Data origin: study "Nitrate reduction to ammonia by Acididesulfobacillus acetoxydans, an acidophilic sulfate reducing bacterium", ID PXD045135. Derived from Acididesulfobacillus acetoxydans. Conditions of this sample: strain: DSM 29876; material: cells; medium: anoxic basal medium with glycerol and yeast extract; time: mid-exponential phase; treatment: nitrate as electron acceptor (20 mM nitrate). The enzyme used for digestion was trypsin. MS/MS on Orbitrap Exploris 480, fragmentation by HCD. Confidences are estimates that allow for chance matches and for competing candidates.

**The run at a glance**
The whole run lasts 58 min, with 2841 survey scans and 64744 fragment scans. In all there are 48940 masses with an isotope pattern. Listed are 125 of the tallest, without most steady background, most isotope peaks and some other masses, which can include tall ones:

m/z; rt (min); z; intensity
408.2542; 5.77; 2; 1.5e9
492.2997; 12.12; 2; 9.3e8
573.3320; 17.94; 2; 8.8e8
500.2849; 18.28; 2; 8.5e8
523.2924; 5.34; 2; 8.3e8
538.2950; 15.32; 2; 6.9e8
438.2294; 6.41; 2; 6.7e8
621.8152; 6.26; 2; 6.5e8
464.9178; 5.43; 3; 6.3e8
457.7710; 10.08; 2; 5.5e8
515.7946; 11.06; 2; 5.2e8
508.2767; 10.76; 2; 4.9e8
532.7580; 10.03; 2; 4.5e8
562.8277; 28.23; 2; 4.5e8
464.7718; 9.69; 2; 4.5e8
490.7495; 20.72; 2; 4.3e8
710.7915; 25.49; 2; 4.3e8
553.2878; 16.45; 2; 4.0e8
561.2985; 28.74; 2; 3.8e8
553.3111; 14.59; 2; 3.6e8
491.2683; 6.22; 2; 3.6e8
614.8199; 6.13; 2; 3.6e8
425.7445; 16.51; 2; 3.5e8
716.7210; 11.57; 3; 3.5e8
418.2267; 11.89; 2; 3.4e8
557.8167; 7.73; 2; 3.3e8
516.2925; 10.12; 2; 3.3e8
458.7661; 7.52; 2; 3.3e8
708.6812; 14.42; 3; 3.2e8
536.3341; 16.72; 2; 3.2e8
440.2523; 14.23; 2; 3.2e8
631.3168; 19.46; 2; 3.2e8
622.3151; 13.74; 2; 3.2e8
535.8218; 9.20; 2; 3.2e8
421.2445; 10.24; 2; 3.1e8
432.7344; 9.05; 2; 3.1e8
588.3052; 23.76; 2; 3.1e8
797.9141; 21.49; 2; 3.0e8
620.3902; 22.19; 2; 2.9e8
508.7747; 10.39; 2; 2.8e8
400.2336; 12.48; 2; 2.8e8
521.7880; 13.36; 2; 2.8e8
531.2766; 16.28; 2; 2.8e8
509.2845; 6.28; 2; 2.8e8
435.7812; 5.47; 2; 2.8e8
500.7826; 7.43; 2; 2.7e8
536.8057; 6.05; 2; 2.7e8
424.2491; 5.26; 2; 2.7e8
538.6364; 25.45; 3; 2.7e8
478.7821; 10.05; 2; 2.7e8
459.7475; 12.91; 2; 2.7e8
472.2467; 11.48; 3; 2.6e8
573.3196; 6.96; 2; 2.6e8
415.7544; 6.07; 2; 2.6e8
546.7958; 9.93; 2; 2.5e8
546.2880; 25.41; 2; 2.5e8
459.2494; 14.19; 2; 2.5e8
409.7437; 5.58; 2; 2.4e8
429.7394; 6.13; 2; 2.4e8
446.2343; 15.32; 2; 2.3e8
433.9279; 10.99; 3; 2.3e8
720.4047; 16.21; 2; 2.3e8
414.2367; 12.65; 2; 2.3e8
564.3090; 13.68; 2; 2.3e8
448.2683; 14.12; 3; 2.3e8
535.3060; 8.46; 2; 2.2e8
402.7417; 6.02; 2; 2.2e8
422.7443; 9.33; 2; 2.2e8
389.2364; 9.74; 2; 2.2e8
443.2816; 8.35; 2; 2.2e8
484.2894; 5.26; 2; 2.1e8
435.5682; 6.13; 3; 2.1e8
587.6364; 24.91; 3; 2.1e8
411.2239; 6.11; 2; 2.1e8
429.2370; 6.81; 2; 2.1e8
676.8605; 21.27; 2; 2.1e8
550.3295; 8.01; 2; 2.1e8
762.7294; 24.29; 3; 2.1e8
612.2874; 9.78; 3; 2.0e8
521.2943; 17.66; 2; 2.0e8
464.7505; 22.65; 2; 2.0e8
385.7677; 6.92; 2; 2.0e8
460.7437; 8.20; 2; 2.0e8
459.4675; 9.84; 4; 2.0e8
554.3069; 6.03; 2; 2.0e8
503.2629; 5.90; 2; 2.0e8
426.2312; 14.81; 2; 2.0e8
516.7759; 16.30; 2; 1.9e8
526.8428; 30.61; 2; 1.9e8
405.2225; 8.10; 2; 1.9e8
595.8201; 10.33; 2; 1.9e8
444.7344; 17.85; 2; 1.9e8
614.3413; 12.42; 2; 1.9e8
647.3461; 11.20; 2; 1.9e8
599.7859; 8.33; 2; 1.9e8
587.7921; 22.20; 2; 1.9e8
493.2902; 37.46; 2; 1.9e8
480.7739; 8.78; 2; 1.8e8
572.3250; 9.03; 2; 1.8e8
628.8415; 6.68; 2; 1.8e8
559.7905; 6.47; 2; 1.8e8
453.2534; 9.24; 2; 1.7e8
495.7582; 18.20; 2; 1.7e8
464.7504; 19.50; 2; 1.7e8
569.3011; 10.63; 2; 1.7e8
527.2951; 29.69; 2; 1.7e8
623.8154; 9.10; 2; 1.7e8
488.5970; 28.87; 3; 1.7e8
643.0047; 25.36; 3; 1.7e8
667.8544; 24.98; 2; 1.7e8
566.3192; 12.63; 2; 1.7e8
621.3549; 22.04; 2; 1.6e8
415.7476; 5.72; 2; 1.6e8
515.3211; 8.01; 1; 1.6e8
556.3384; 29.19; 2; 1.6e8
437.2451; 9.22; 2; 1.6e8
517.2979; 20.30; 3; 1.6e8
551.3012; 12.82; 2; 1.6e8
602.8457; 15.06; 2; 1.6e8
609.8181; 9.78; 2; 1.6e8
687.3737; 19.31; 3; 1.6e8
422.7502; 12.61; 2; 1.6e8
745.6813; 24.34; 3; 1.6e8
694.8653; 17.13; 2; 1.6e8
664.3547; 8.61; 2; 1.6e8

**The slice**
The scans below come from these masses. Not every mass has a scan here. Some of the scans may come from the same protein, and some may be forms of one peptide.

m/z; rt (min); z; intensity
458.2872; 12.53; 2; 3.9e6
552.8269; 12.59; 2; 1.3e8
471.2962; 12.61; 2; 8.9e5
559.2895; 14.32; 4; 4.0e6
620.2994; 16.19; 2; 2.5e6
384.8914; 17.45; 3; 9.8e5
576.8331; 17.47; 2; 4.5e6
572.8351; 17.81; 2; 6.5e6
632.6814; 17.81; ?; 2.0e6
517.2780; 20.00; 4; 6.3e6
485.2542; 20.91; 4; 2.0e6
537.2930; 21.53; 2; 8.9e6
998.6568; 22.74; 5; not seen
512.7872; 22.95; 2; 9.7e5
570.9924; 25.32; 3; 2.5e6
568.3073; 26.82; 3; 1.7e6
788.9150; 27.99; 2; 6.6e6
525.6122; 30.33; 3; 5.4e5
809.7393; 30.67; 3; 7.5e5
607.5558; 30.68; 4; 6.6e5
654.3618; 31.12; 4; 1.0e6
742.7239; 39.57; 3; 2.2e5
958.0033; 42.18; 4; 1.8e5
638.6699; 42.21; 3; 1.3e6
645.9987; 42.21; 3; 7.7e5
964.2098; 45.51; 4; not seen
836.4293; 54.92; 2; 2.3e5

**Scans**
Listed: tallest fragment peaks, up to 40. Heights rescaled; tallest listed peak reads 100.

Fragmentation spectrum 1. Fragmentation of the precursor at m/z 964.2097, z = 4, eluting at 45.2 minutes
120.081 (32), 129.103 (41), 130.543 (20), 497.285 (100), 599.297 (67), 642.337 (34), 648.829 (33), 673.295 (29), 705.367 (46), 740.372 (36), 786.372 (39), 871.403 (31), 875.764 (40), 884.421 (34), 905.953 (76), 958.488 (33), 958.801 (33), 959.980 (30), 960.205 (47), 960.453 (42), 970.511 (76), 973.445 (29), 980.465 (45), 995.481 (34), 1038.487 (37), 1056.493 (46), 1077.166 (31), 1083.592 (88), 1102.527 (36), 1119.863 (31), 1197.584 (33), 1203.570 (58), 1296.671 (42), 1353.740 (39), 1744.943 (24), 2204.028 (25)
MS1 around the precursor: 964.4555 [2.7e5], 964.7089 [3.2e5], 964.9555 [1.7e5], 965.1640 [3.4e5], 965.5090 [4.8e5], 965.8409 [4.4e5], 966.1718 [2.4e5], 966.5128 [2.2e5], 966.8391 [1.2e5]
Sequence: TREGNDLWNEMKESGVIDKMSMVFGQMNEPPGAR
Probability: 60%
Next best: other - 40%
From: ATP synthase subunit beta (atpD, A0A8S0XAE2), if the peptide is right
Labelled peaks: 120.081 [Imm-F], 497.285 [y5], 673.295 [b6], 740.372 [y7], 786.372 [b7], 871.403 [y8], 884.421 [b23^3+], 980.465 [b17^2+], 995.481 [y18-18^2+], 1038.487 [y10-18], 1056.493 [y10], 1203.570 [y11]
Looks chimeric with: RAGITPEEVDEVIMGNVLSAGLGQNPAR/3 at m/z 965.17, with 642.337 [y6], 970.511 [y10], 1083.592 [y11], 1197.584 [b11]

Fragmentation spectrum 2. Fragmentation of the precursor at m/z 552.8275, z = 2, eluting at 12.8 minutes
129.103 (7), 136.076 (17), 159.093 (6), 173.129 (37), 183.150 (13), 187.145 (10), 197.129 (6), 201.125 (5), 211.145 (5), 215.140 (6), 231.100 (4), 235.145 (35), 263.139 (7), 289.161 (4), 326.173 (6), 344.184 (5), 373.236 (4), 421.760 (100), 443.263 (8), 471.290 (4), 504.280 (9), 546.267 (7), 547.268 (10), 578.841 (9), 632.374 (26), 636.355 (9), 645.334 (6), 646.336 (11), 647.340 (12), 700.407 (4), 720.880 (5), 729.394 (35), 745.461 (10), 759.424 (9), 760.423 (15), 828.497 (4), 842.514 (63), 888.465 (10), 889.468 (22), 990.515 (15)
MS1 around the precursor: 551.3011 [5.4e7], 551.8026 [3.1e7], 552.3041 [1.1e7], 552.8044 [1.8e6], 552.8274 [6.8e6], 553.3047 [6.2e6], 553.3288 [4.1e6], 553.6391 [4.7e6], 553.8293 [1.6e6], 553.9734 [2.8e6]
Sequence: YVPLKESIR
Probability: 99%
From: ATP synthase subunit beta (atpD, A0A8S0XAE2)
Labelled peaks: 136.076 [Imm-Y], 173.129 [int(SI-28)], 183.150 [int(PL-28)], 197.129 [int(VP)], 201.125 [int(SI)], 211.145 [int(PL)], 235.145 [a2], 263.139 [b2], 373.236 [y6^2+], 421.760 [y7^2+], 471.290 [y8^2+], 504.280 [y4], 632.374 [y5], 745.461 [y6], 842.514 [y7]
Looks chimeric with: ITELVQEGGR/2 at m/z 551.30, with 215.140 [b2], 289.161 [y3], 344.184 [b3], 546.267 [y5], 645.334 [y6]

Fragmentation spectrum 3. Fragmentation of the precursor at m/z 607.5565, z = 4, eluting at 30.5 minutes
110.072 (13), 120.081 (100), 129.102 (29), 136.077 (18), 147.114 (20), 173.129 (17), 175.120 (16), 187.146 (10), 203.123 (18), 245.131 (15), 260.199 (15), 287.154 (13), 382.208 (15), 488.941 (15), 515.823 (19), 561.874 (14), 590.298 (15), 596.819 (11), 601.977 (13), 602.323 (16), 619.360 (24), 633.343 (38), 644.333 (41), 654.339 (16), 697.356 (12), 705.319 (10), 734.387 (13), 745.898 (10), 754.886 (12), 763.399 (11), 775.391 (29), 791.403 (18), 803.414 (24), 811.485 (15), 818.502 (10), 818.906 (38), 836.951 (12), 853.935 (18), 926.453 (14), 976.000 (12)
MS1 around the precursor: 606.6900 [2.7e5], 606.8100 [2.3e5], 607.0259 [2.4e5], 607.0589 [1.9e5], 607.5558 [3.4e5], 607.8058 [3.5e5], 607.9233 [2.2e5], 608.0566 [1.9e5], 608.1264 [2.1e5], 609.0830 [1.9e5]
Sequence: FRPWGFSGGQDGSRNEFEILK
Probability: 90%
From: Hydantoin utilization protein B (DEACI_1482, A0A8S0W7J1)
Labelled peaks: 120.081 [Imm-F], 129.102 [y1-18], 147.114 [y1], 187.146 [y3^2+], 260.199 [y2], 287.154 [b2-17], 596.819 [y10^2+], 644.333 [b5], 654.339 [y11^2+], 775.391 [y14^2+], 791.403 [b6], 818.906 [y15^2+]

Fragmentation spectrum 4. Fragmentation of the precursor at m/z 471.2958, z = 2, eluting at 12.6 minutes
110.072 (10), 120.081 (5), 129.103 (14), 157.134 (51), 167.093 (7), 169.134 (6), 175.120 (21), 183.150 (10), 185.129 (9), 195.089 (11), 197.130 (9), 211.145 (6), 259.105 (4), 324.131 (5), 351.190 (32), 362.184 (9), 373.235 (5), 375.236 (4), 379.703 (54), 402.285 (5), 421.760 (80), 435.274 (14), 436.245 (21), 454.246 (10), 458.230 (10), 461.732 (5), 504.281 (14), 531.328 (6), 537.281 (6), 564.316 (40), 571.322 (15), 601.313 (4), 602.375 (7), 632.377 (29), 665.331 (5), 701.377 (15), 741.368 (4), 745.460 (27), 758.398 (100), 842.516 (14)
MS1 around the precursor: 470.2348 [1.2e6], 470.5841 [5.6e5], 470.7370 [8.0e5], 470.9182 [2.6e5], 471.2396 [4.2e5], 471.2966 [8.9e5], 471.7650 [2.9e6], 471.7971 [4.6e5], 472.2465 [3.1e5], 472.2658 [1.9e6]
Relative to scan 2, this peptide measures about 163.06 Da lighter. The two peak together, so the shorter may have broken off the longer in the ion source. Recurring here: scan 2's y4, y5, y6, y6^2+, y7 and y7^2+.
Sequence: VPLKESIR
Probability: 99%
From: ATP synthase subunit beta (atpD, A0A8S0XAE2)
Labelled peaks: 169.134 [a2], 175.120 [y1], 197.130 [b2], 211.145 [b4-17^2+], 373.235 [y6^2+], 375.236 [y3], 421.760 [y7^2+], 504.281 [y4], 632.377 [y5], 745.460 [y6], 842.516 [y7]

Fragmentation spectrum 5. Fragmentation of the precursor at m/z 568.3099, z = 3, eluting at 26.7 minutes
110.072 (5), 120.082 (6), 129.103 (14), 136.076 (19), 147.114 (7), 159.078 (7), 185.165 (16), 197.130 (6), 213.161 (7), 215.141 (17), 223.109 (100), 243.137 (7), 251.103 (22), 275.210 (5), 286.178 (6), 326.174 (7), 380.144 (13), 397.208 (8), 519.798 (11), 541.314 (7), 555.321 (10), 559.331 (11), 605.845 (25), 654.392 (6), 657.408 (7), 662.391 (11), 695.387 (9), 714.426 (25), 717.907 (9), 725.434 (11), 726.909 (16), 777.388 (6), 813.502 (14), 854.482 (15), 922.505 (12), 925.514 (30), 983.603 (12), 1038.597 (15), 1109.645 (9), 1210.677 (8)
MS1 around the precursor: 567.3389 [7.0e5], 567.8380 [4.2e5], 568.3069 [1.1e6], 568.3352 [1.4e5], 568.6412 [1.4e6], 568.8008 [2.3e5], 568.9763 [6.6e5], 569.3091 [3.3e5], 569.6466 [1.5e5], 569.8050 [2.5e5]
Sequence: SYEITALAEALHEKK
Probability: 99%
From: Uridine kinase (DEACI_1401, A0A8S0VWP1)
Labelled peaks: 110.072 [Imm-H], 129.103 [y1-18], 136.076 [Imm-Y], 147.114 [y1], 197.130 [int(IT-18)], 215.141 [int(IT)], 223.109 [a2], 243.137 [int(EI)], 251.103 [b2], 275.210 [y2], 286.178 [int(ITA)], 380.144 [b3], 519.798 [y9^2+], 541.314 [y4], 555.321 [y10^2+], 605.845 [y11^2+], 654.392 [y5], 662.391 [y12^2+], 717.907 [y13-18^2+], 725.434 [y6], 726.909 [y13^2+], 854.482 [y7], 925.514 [y8], 1038.597 [y9], 1109.645 [y10], 1210.677 [y11]
Looks chimeric with: TGGDIYIGIVGPVRTGK/3 at m/z 568.32, with 159.078 [b2], 657.408 [y6], 714.426 [y7], 813.502 [y8], 983.603 [y10]

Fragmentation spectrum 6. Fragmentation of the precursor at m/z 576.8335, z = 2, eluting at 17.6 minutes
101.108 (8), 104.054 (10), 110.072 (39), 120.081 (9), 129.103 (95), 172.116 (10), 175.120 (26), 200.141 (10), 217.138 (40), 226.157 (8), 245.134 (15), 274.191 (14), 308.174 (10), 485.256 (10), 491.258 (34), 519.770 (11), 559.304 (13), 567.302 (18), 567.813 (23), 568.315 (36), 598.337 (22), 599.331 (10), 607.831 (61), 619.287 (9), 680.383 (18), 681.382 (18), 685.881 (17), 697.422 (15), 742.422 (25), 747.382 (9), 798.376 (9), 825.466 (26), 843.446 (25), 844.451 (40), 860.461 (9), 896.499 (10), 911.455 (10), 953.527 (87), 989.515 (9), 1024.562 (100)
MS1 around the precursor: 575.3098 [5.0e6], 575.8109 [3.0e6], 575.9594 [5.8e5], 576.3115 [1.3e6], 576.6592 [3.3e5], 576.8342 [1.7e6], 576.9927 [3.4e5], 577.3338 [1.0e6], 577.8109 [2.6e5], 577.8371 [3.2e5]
Sequence: KAGAQVLFYR
Probability: 99%
From: XdhC and CoxI family (DEACI_0284, A0A8S0WHX5)
Labelled peaks: 101.108 [a1], 120.081 [Imm-F], 175.120 [y1], 200.141 [b2], 485.256 [y3], 568.315 [precursor-17^2+], 598.337 [y4], 680.383 [y5-17], 825.466 [y6], 896.499 [y7], 953.527 [y8], 1024.562 [y9]

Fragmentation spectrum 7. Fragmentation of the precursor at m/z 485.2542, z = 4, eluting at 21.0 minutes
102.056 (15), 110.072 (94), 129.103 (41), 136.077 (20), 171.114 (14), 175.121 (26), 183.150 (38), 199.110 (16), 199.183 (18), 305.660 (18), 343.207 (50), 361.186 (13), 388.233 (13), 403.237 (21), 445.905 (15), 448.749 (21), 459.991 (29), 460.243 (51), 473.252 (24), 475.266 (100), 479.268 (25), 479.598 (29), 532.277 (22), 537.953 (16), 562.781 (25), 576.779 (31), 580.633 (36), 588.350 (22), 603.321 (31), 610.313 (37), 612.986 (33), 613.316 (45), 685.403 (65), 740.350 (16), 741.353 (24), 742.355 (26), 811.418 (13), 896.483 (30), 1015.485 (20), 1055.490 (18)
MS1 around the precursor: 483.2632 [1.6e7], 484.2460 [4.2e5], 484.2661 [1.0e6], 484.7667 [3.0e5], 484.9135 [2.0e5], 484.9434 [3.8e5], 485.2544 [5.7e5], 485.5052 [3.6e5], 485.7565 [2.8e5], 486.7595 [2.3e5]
Sequence: TPEGEFRDIAHPISAAAR
Probability: 90%
From: Putative septation protein SpoVG (spoVG, A0A8S0X393)
Labelled peaks: 102.056 [Imm-E], 110.072 [Imm-H], 171.114 [a2], 175.121 [y1], 199.110 [b2], 343.207 [y7^2+], 388.233 [y4], 459.991 [y17^4+], 460.243 [y17^4+ isotope], 475.266 [y5], 580.633 [y16^3+], 588.350 [y6], 612.986 [y17^3+], 613.316 [y17^3+ isotope], 685.403 [y7], 811.418 [b15^2+]

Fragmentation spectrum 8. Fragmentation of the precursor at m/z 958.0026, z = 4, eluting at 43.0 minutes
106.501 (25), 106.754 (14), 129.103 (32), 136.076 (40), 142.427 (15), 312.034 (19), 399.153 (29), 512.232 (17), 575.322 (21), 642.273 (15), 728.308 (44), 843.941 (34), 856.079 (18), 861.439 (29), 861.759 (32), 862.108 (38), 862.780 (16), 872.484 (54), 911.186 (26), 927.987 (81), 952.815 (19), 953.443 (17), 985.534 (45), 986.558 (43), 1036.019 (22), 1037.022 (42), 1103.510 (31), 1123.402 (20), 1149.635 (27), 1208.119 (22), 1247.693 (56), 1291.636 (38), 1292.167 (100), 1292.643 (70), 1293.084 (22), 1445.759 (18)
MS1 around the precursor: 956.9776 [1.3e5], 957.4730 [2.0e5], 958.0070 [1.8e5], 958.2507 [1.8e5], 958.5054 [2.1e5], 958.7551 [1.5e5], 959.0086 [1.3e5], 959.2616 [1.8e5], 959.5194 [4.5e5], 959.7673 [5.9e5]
Sequence: KGSITSVQAIYVPADDLTDPAPATAFSHLDATTVLSR
Probability: 60%
Next best: other - 40%
From: ATP synthase subunit beta (atpD, A0A8S0XAE2), if the peptide is right
Labelled peaks: 136.076 [Imm-Y], 399.153 [int(PADD)], 512.232 [int(PADDL)], 843.941 [y16^2+], 872.484 [b9], 927.987 [y18^2+], 1036.019 [y20^2+], 1247.693 [b12], 1291.636 [y25^2+]

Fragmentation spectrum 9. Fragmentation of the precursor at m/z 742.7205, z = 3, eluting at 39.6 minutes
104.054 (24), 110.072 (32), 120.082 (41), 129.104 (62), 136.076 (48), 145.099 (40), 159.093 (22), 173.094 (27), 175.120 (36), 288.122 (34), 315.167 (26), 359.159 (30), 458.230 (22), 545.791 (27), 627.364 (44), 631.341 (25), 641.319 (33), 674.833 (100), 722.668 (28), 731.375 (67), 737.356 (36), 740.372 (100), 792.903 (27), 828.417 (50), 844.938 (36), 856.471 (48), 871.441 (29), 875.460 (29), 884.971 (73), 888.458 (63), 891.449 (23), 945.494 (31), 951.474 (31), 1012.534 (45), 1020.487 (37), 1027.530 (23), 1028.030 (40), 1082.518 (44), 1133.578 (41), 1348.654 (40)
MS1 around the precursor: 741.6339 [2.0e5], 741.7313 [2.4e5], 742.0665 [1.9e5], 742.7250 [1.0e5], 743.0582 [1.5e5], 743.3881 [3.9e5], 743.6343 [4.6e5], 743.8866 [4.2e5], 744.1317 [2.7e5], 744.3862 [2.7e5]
Sequence: TADAVLAAMQELHFTPNGLAR
Probability: 99%
From: HTH-type transcriptional repressor PurR (DEACI_1594, A0A8S0WXG1)
Labelled peaks: 104.054 [Imm-M], 110.072 [Imm-H], 120.082 [Imm-F], 145.099 [a2], 173.094 [b2], 175.120 [y1], 288.122 [b3], 359.159 [b4], 458.230 [b5], 627.364 [y6], 792.903 [y14^2+], 828.417 [y15^2+], 875.460 [y8], 884.971 [y16^2+], 1012.534 [y9], 1027.530 [y19^2+], 1028.030 [y19^2+ isotope]
Looks chimeric with: VFEHQVPGGMISNLISQLEEQKAMER/4 at m/z 743.38, with 740.372 [b6], 951.474 [b9], 1020.487 [y8], 1082.518 [b10], 1348.654 [y11]

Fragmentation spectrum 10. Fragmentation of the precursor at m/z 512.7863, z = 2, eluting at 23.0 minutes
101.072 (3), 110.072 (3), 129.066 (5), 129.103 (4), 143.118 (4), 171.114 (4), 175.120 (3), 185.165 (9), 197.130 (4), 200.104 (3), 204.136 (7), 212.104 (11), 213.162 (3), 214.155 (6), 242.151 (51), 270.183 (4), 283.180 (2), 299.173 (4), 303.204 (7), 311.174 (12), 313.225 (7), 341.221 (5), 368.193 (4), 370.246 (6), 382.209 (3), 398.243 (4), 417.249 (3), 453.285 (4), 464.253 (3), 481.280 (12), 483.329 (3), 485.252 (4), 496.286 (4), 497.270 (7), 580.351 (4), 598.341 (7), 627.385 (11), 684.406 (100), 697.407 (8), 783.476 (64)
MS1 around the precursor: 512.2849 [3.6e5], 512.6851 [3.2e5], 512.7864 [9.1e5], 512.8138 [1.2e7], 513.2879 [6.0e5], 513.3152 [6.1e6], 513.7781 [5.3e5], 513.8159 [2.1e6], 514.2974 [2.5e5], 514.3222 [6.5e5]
Against scan 6, the neutral mass is about 128.09 Da lighter. The peaks in common include that scan's y1, y3 and y4.
Sequence: AGAQVLFYR
Probability: 90%
From: XdhC and CoxI family (DEACI_0284, A0A8S0WHX5)
Labelled peaks: 101.072 [a2], 129.066 [b2], 175.120 [y1], 200.104 [b3], 485.252 [y3], 598.341 [y4], 697.407 [y5]
Looks chimeric with: AGIVGLPNVGK/2 at m/z 512.81, with 204.136 [y2], 242.151 [b3], 303.204 [y3], 341.221 [b4], 398.243 [b5], 417.249 [y4], 627.385 [y6], 684.406 [y7], 783.476 [y8]

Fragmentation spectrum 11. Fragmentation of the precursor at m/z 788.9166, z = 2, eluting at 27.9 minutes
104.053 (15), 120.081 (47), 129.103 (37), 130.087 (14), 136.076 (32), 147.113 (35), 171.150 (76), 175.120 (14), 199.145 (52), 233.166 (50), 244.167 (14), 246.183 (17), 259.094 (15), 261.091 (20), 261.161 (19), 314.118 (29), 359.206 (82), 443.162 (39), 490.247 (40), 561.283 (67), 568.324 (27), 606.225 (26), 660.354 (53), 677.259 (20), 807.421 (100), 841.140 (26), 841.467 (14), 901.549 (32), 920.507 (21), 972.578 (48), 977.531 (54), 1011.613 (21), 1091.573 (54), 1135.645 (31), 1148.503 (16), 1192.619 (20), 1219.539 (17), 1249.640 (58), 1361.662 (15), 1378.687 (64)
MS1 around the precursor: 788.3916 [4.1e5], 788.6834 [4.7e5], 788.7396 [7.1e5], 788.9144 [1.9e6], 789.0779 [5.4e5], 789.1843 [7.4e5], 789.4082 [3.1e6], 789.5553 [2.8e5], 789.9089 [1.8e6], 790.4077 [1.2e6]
Sequence: VVEGTNGLFVAMPSR
Probability: 99%
From: Putative septation protein SpoVG (spoVG, A0A8S0X393)
Labelled peaks: 104.053 [Imm-M], 120.081 [Imm-F], 171.150 [a2], 175.120 [y1], 199.145 [b2], 233.166 [int(LF-28)], 261.161 [int(LF)], 359.206 [y3], 490.247 [y4], 561.283 [y5], 660.354 [y6], 807.421 [y7], 920.507 [y8], 977.531 [y9], 1091.573 [y10], 1192.619 [y11], 1249.640 [y12], 1361.662 [y13-17], 1378.687 [y13]

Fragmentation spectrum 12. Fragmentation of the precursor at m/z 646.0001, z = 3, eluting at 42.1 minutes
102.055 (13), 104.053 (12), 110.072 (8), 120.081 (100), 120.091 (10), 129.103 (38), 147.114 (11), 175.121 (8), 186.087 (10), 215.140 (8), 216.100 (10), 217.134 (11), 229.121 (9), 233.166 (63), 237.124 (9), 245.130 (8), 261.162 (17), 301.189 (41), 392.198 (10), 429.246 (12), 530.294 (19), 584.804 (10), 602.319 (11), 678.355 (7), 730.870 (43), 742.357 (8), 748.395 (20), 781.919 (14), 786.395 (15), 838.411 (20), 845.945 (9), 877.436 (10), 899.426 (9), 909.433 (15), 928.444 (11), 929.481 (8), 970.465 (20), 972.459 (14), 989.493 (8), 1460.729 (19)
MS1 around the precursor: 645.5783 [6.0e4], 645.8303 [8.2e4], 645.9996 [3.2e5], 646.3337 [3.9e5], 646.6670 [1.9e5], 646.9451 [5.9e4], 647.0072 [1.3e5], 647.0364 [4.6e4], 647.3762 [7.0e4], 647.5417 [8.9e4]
Sequence: FLSQPFFVAEAFTGAPGK and a sodium ion in place of a proton (+21.982 Da), position not fixed by the fragments
Probability: 90%
From: ATP synthase subunit beta (atpD, A0A8S0XAE2)
Labelled peaks: 120.081 [Imm-F], 129.103 [y1-18], 147.114 [y1], 216.100 [int(SQ)], 217.134 [int(PF-28)], 233.166 [a2], 245.130 [int(PF)], 261.162 [b2], 301.189 [y3], 392.198 [int(PFF)], 429.246 [y5], 530.294 [y6], 730.870 [y14^2+], 748.395 [y8], 838.411 [y16^2+], 899.426 [y9], 970.465 [y10], 1460.729 [y14]

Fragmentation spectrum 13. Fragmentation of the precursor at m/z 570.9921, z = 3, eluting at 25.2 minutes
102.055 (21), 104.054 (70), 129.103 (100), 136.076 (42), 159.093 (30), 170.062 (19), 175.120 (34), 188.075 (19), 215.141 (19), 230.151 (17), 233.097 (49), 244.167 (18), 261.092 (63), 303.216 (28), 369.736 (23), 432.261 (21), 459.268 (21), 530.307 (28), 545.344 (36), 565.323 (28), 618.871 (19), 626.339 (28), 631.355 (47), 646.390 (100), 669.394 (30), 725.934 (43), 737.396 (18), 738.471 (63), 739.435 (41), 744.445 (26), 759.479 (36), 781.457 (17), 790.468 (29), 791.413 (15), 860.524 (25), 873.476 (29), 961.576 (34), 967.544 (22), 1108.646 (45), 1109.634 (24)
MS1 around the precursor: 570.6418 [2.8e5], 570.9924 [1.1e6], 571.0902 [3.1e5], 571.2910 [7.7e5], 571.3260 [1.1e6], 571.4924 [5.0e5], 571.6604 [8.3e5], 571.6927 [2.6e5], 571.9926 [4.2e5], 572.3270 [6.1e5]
Sequence: GRVNQALVELTAANVR
Probability: 99%
From: Hydantoin utilization protein B (DEACI_1482, A0A8S0W7J1)
Labelled peaks: 102.055 [Imm-E], 175.120 [y1], 459.268 [y4], 530.307 [y5], 565.323 [precursor-17^3+], 626.339 [b6], 631.355 [y6], 739.435 [b7], 744.445 [y7], 873.476 [y8], 967.544 [b9]

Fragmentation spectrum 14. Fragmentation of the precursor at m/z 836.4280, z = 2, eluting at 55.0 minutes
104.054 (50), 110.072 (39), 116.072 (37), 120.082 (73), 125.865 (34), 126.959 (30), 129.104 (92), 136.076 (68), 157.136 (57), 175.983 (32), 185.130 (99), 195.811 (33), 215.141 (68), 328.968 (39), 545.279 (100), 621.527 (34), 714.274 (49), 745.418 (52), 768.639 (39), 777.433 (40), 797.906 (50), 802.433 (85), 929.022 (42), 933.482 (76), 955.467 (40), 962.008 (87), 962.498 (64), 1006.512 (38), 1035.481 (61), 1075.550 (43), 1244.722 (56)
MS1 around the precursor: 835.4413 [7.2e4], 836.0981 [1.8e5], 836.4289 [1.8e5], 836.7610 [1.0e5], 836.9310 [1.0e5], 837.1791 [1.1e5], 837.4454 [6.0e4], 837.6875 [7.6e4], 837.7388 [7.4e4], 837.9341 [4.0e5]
Sequence: not identified

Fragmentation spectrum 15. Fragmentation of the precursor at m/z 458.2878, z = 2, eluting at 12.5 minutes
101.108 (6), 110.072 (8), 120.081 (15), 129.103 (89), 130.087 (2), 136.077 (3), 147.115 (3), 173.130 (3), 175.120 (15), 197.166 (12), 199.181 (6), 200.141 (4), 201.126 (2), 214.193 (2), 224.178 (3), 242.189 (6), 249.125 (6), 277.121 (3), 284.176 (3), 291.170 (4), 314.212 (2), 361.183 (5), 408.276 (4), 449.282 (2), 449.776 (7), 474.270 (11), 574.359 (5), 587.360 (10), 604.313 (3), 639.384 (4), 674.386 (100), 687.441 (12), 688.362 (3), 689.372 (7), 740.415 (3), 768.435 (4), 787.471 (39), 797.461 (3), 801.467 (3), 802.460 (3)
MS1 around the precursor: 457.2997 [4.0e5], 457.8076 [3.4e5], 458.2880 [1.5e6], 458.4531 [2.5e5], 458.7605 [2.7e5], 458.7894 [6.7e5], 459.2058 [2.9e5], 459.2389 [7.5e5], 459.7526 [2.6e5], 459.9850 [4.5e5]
Sequence: KISLIADR
Probability: 99%
From: Uridine kinase (DEACI_1401, A0A8S0VWP1)
Labelled peaks: 101.108 [a1], 173.130 [int(IS-28)], 175.120 [y1], 201.126 [int(IS)], 214.193 [a2], 224.178 [b2-18], 242.189 [b2], 361.183 [y3], 449.282 [precursor-18^2+], 449.776 [precursor-17^2+], 474.270 [y4], 587.360 [y5], 674.386 [y6], 787.471 [y7]

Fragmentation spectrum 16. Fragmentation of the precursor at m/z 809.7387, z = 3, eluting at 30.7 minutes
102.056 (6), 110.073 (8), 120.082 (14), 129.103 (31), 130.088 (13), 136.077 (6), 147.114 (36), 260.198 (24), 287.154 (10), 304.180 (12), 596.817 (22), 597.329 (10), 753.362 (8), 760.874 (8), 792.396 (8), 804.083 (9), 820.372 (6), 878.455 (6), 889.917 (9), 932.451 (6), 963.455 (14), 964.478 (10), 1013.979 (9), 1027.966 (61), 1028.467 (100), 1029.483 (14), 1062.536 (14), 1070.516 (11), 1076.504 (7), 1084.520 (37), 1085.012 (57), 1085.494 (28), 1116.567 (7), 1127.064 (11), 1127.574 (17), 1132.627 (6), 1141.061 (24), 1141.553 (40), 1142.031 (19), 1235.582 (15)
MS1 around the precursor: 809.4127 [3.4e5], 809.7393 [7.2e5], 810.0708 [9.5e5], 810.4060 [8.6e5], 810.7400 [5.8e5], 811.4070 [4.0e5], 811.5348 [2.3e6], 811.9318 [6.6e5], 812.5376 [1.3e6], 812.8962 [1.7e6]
Same neutral mass as scan 3, at another charge and at about the same time. The peaks in common include scan 3's y1, y2 and y10^2+.
Sequence: FRPWGFSGGQDGSRNEFEILK
Probability: 90%
From: Hydantoin utilization protein B (DEACI_1482, A0A8S0W7J1)
Labelled peaks: 102.056 [Imm-E], 120.082 [Imm-F], 129.103 [y1-18], 130.088 [y1-17], 147.114 [y1], 260.198 [y2], 287.154 [b2-17], 304.180 [b2], 596.817 [y10^2+], 878.455 [b7], 889.917 [b16^2+], 963.455 [b17^2+], 1013.979 [y18^2+], 1027.966 [b18^2+], 1028.467 [b18^2+ isotope], 1062.536 [y19^2+], 1084.520 [b19^2+], 1141.061 [b20^2+], 1141.553 [b20^2+ isotope], 1235.582 [b11]

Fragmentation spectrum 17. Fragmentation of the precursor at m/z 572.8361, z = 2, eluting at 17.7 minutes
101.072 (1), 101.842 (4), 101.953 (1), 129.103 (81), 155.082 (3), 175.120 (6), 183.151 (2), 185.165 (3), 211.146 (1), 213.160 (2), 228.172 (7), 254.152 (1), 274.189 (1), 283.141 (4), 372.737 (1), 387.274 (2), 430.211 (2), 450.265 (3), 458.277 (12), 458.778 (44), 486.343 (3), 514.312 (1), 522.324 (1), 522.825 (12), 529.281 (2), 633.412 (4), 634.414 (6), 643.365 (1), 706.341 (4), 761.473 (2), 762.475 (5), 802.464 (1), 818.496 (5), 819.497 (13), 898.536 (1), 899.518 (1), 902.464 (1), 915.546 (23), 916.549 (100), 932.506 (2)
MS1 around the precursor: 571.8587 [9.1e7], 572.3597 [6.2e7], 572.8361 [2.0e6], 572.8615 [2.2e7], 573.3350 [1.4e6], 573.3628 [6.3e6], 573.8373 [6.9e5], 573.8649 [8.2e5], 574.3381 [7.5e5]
Sequence: no confident match

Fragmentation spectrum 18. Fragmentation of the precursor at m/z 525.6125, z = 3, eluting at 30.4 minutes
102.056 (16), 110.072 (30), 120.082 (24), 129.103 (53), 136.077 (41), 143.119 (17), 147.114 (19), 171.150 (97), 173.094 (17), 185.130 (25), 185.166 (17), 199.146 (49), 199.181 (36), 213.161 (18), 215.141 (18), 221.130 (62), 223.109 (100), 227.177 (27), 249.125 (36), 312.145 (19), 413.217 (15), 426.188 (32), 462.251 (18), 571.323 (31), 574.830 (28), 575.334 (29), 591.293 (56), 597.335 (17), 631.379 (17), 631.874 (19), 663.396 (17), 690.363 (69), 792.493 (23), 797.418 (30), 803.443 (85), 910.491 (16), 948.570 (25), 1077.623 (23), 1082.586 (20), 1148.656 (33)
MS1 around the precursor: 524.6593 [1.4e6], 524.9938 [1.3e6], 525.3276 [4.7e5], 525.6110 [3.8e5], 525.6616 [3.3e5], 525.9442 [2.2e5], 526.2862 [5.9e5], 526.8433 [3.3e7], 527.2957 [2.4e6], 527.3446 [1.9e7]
Against scan 5, the neutral mass is about 128.09 Da lighter. Shared peaks include that scan's y1. Shifted by that mass: that scan's y4 to 413.217 (y3 here), y6 to 597.335 (y5 here), y8 to 797.418 (y7 here), y9 to 910.491 (y8 here), y11 to 1082.586 (y10 here).
Sequence: SYEITALAEALHEK
Probability: 90%
From: Uridine kinase (DEACI_1401, A0A8S0VWP1)
Labelled peaks: 102.056 [Imm-E], 110.072 [Imm-H], 129.103 [y1-18], 136.077 [Imm-Y], 147.114 [y1], 223.109 [a2], 413.217 [y3], 597.335 [y5], 797.418 [y7], 910.491 [y8], 1082.586 [y10]

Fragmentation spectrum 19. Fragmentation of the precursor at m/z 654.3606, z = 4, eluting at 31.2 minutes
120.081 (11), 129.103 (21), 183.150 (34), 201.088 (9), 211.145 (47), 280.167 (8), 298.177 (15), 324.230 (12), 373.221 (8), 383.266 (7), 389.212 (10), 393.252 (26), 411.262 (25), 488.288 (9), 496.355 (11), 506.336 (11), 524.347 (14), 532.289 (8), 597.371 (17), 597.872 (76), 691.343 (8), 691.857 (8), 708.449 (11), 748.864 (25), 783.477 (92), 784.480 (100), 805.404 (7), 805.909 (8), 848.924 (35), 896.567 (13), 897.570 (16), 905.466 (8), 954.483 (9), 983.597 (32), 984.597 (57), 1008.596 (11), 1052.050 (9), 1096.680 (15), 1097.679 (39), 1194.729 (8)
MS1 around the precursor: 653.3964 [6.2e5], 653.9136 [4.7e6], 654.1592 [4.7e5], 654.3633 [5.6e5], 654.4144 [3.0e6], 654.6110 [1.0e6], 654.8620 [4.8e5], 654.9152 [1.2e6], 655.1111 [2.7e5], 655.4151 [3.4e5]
Sequence: VNGLKPVPLSLDNYFLAREDTPR
Probability: 90%
From: Uridine kinase (DEACI_1401, A0A8S0VWP1)
Labelled peaks: 120.081 [Imm-F], 373.221 [y3], 691.343 [y11^2+], 708.449 [b7], 748.864 [y12^2+], 805.404 [y13^2+], 805.909 [y13^2+ isotope], 848.924 [y14^2+], 905.466 [y15^2+], 1052.050 [y18^2+]

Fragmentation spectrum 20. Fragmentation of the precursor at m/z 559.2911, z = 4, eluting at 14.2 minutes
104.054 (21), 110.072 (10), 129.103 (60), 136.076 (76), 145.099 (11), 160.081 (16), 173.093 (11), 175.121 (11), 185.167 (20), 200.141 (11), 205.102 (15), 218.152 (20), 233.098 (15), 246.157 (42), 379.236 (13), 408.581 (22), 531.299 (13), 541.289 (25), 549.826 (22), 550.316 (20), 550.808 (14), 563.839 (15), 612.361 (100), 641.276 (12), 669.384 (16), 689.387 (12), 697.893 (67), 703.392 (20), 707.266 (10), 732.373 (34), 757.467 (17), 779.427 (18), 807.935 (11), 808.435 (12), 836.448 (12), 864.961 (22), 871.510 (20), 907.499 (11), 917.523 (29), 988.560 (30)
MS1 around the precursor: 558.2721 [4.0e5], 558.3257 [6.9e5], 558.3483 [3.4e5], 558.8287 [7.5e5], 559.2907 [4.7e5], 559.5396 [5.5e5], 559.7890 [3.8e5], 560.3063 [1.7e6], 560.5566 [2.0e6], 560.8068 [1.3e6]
Sequence: MTTATGGGYGNPLERPADKVAK
Probability: 90%
From: Hydantoin utilization protein B (DEACI_1482, A0A8S0W7J1)
Labelled peaks: 104.054 [Imm-M], 129.103 [y1-18], 136.076 [Imm-Y], 145.099 [int(TA-28)], 173.093 [int(TA)], 200.141 [y2-18], 205.102 [a2], 218.152 [y2], 233.098 [b2], 408.581 [y11^3+], 563.839 [y10^2+], 612.361 [y11^2+], 669.384 [y12^2+], 689.387 [y13-17^2+], 697.893 [y13^2+], 779.427 [y14^2+], 807.935 [y15^2+], 808.435 [y15^2+ isotope], 836.448 [y16^2+], 864.961 [y17^2+]

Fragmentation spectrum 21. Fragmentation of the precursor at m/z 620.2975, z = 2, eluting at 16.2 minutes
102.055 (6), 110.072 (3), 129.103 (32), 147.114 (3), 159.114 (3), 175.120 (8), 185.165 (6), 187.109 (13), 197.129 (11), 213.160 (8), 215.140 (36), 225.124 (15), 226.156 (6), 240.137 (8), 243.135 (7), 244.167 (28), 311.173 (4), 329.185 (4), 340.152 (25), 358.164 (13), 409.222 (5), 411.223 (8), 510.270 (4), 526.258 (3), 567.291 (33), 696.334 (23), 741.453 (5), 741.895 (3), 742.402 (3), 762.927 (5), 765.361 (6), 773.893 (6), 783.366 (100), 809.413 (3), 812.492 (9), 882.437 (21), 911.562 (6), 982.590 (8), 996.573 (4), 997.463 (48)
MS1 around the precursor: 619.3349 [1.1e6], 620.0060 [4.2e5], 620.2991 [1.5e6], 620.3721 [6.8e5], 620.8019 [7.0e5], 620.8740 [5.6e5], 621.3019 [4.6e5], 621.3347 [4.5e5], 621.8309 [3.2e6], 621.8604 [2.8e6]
Sequence: ELDVSEGTAYR
Probability: 99%
From: Bacterial regulatory s, gntR protein (DEACI_1973, A0A8S0Y3P3)
Labelled peaks: 102.055 [a1], 159.114 [int(VS-28)], 175.120 [y1], 187.109 [int(VS)], 215.140 [a2], 225.124 [b2-18], 243.135 [b2], 340.152 [b3-18], 358.164 [b3], 409.222 [y3], 510.270 [y4], 526.258 [b5-18], 567.291 [y5], 696.334 [y6], 765.361 [y7-18], 783.366 [y7], 882.437 [y8], 997.463 [y9]
Looks chimeric with: EKAVAALVVDPK/2 at m/z 620.37, with 147.114 [y1], 244.167 [y2], 329.185 [b3], 741.453 [y7], 812.492 [y8], 911.562 [y9], 996.573 [b10]

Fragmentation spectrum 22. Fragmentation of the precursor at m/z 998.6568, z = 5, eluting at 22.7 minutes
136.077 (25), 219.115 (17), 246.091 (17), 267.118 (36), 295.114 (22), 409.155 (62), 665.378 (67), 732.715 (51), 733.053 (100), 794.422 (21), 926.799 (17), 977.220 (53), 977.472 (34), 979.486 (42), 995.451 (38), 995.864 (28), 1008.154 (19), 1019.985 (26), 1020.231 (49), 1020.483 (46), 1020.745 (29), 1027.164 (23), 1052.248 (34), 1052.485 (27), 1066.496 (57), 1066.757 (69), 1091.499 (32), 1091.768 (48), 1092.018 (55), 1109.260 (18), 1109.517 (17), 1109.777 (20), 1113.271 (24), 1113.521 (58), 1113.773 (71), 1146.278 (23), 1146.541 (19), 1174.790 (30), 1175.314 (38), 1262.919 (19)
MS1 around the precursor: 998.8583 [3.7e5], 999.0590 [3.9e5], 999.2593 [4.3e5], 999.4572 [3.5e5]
Sequence: none found

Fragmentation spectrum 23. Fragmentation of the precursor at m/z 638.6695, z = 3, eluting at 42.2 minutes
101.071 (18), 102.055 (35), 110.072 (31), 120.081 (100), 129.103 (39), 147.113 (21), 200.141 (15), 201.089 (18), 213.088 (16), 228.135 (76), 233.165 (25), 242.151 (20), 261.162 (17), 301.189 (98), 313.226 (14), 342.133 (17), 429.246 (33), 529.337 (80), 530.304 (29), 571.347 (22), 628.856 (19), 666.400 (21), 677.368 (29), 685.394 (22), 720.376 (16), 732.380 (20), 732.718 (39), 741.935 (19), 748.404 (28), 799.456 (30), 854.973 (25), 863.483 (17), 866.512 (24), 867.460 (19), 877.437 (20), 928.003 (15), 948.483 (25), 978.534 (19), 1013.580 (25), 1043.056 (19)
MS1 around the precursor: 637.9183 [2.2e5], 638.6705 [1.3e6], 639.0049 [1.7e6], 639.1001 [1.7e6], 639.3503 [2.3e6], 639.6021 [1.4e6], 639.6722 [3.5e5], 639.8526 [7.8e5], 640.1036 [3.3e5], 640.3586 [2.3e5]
Compared with scan 12, this peptide measures about 21.99 Da lighter. The peaks in common include that scan's b2, y1, y3, y5, y6 and y8. Shifted by that mass: scan 12's y9 to 877.437, y10 to 948.483.
Sequence: FLSQPFFVAEAFTGAPGK
Probability: 99%
From: ATP synthase subunit beta (atpD, A0A8S0XAE2)
Labelled peaks: 101.071 [Imm-Q], 102.055 [Imm-E], 120.081 [Imm-F], 129.103 [y1-18], 147.113 [y1], 233.165 [a2], 261.162 [b2], 301.189 [y3], 429.246 [y5], 530.304 [y6], 677.368 [y7], 720.376 [b6], 748.404 [y8], 877.437 [y9], 948.483 [y10]
Looks chimeric with: GGLLQETEQDLLDKFSLHPLATK/4 at m/z 639.10, with 228.135 [b3], 529.337 [y5], 666.400 [y6], 866.512 [y8], 1013.580 [y9]

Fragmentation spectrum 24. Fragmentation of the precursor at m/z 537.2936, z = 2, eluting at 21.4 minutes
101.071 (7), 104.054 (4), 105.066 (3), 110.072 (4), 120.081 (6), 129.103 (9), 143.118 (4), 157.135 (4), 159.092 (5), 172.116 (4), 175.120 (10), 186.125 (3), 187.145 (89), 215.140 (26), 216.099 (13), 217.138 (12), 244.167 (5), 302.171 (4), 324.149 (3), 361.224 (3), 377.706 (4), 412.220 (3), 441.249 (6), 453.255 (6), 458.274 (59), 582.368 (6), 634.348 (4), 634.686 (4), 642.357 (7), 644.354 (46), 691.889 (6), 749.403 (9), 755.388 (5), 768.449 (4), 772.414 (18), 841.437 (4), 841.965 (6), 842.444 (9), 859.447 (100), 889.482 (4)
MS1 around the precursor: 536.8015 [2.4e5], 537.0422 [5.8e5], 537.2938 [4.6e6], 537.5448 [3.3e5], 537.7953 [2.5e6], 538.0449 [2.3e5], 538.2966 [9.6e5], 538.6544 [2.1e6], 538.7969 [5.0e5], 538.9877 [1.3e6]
Sequence: TLSQWPSVR
Probability: 99%
From: Uridine kinase (DEACI_1401, A0A8S0VWP1)
Labelled peaks: 101.071 [Imm-Q], 159.092 [Imm-W], 175.120 [y1], 187.145 [a2], 215.140 [b2], 216.099 [int(SQ)], 302.171 [b3], 361.224 [y3], 377.706 [y6-18^2+], 412.220 [b4-18], 441.249 [y4-17], 458.274 [y4], 644.354 [y5], 755.388 [y6-17], 772.414 [y6], 841.437 [y7-18], 859.447 [y7]

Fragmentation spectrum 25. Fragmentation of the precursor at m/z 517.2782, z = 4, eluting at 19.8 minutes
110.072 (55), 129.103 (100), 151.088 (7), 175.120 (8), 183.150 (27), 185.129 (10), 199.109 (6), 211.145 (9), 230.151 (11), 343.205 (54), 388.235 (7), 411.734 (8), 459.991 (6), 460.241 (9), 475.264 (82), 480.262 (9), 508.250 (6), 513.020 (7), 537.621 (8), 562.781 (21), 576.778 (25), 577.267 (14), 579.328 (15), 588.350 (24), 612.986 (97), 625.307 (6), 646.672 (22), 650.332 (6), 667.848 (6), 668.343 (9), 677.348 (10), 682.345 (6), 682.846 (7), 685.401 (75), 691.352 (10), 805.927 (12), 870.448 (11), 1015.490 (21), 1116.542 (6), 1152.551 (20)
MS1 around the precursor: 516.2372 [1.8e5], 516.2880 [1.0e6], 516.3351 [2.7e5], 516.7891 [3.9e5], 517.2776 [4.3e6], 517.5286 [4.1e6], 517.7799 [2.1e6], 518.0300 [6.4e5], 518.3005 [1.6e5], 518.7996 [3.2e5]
Relative to scan 7, this peptide measures about 128.10 Da heavier. Shared peaks include that scan's y1, y4, y5, y6, y7, y7^2+, y17^3+ and y17^4+.
Sequence: KTPEGEFRDIAHPISAAAR
Probability: 99%
From: Putative septation protein SpoVG (spoVG, A0A8S0X393)
Labelled peaks: 110.072 [Imm-H], 175.120 [y1], 183.150 [int(PI-28)], 185.129 [int(IA)], 199.109 [int(TP)], 211.145 [int(PI)], 230.151 [b2], 343.205 [y7^2+], 388.235 [y4], 411.734 [y8^2+], 459.991 [y17^4+], 460.241 [y17^4+ isotope], 475.264 [y5], 513.020 [precursor-17^4+], 537.621 [y15^3+], 588.350 [y6], 612.986 [y17^3+], 646.672 [y18^3+], 682.345 [b12-18^2+], 682.846 [b12-18^2+ isotope], 685.401 [y7], 691.352 [b12^2+], 805.927 [y15^2+], 870.448 [y16^2+]

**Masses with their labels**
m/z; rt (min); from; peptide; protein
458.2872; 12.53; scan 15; KISLIADR; Uridine kinase (A0A8S0VWP1)
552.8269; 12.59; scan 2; YVPLKESIR; atpD
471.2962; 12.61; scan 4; VPLKESIR; atpD
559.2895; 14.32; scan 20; MTTATGGGYGNPLERPADKVAK; Hydantoin utilization protein B (A0A8S0W7J1)
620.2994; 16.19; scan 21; ELDVSEGTAYR; Bacterial regulatory s, gntR protein (A0A8S0Y3P3)
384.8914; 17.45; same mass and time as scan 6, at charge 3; KAGAQVLFYR; XdhC and CoxI family (A0A8S0WHX5)
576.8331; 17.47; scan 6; KAGAQVLFYR; XdhC and CoxI family (A0A8S0WHX5)
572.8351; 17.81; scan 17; unlabelled; -
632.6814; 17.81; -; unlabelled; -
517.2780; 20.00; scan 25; KTPEGEFRDIAHPISAAAR; spoVG
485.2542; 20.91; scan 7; TPEGEFRDIAHPISAAAR; spoVG
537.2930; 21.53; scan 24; TLSQWPSVR; Uridine kinase (A0A8S0VWP1)
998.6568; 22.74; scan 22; unlabelled; -
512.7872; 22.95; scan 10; AGAQVLFYR; XdhC and CoxI family (A0A8S0WHX5)
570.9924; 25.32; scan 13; GRVNQALVELTAANVR; Hydantoin utilization protein B (A0A8S0W7J1)
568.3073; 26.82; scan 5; SYEITALAEALHEKK; Uridine kinase (A0A8S0VWP1)
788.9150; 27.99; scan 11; VVEGTNGLFVAMPSR; spoVG
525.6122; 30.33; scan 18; SYEITALAEALHEK; Uridine kinase (A0A8S0VWP1)
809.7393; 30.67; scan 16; FRPWGFSGGQDGSRNEFEILK; Hydantoin utilization protein B (A0A8S0W7J1)
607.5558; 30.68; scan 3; FRPWGFSGGQDGSRNEFEILK; Hydantoin utilization protein B (A0A8S0W7J1)
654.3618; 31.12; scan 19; VNGLKPVPLSLDNYFLAREDTPR; Uridine kinase (A0A8S0VWP1)
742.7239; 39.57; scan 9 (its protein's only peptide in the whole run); TADAVLAAMQELHFTPNGLAR; HTH-type transcriptional repressor PurR (A0A8S0WXG1) (rests on one peptide)
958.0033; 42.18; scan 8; KGSITSVQAIYVPADDLTDPAPATAFSHLDATTVLSR (uncertain); atpD, if the peptide is right
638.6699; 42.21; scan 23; FLSQPFFVAEAFTGAPGK; atpD
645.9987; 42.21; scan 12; FLSQPFFVAEAFTGAPGK with a sodium ion in place of a proton (+21.982 Da) (unlocalised); atpD
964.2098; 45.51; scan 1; TREGNDLWNEMKESGVIDKMSMVFGQMNEPPGAR (uncertain); atpD, if the peptide is right
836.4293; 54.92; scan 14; unlabelled; -

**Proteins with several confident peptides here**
- Scans 2, 4, 12 and 23: 3 peptides of ATP synthase subunit beta (atpD, A0A8S0XAE2). These scans cover residues 403-429 of its 465 residues. Scans 1 and 8 may belong here too.
- Scans 3, 13, 16 and 20: 3 peptides of Hydantoin utilization protein B (DEACI_1482, A0A8S0W7J1). These scans cover residues 166-181, 477-497 and 522-543 of its 591 residues.
- Scans 5, 15, 18, 19 and 24: 5 peptides of Uridine kinase (DEACI_1401, A0A8S0VWP1). These scans cover residues 171-192, 226-248 and 372-380 of its 465 residues.
- Scans 6 and 10: 2 peptides of XdhC and CoxI family (DEACI_0284, A0A8S0WHX5). These scans cover residues 33-42 of its 110 residues.
- Scans 7, 11 and 25: 3 peptides of Putative septation protein SpoVG (spoVG, A0A8S0X393). These scans cover residues 36-69 of its 84 residues.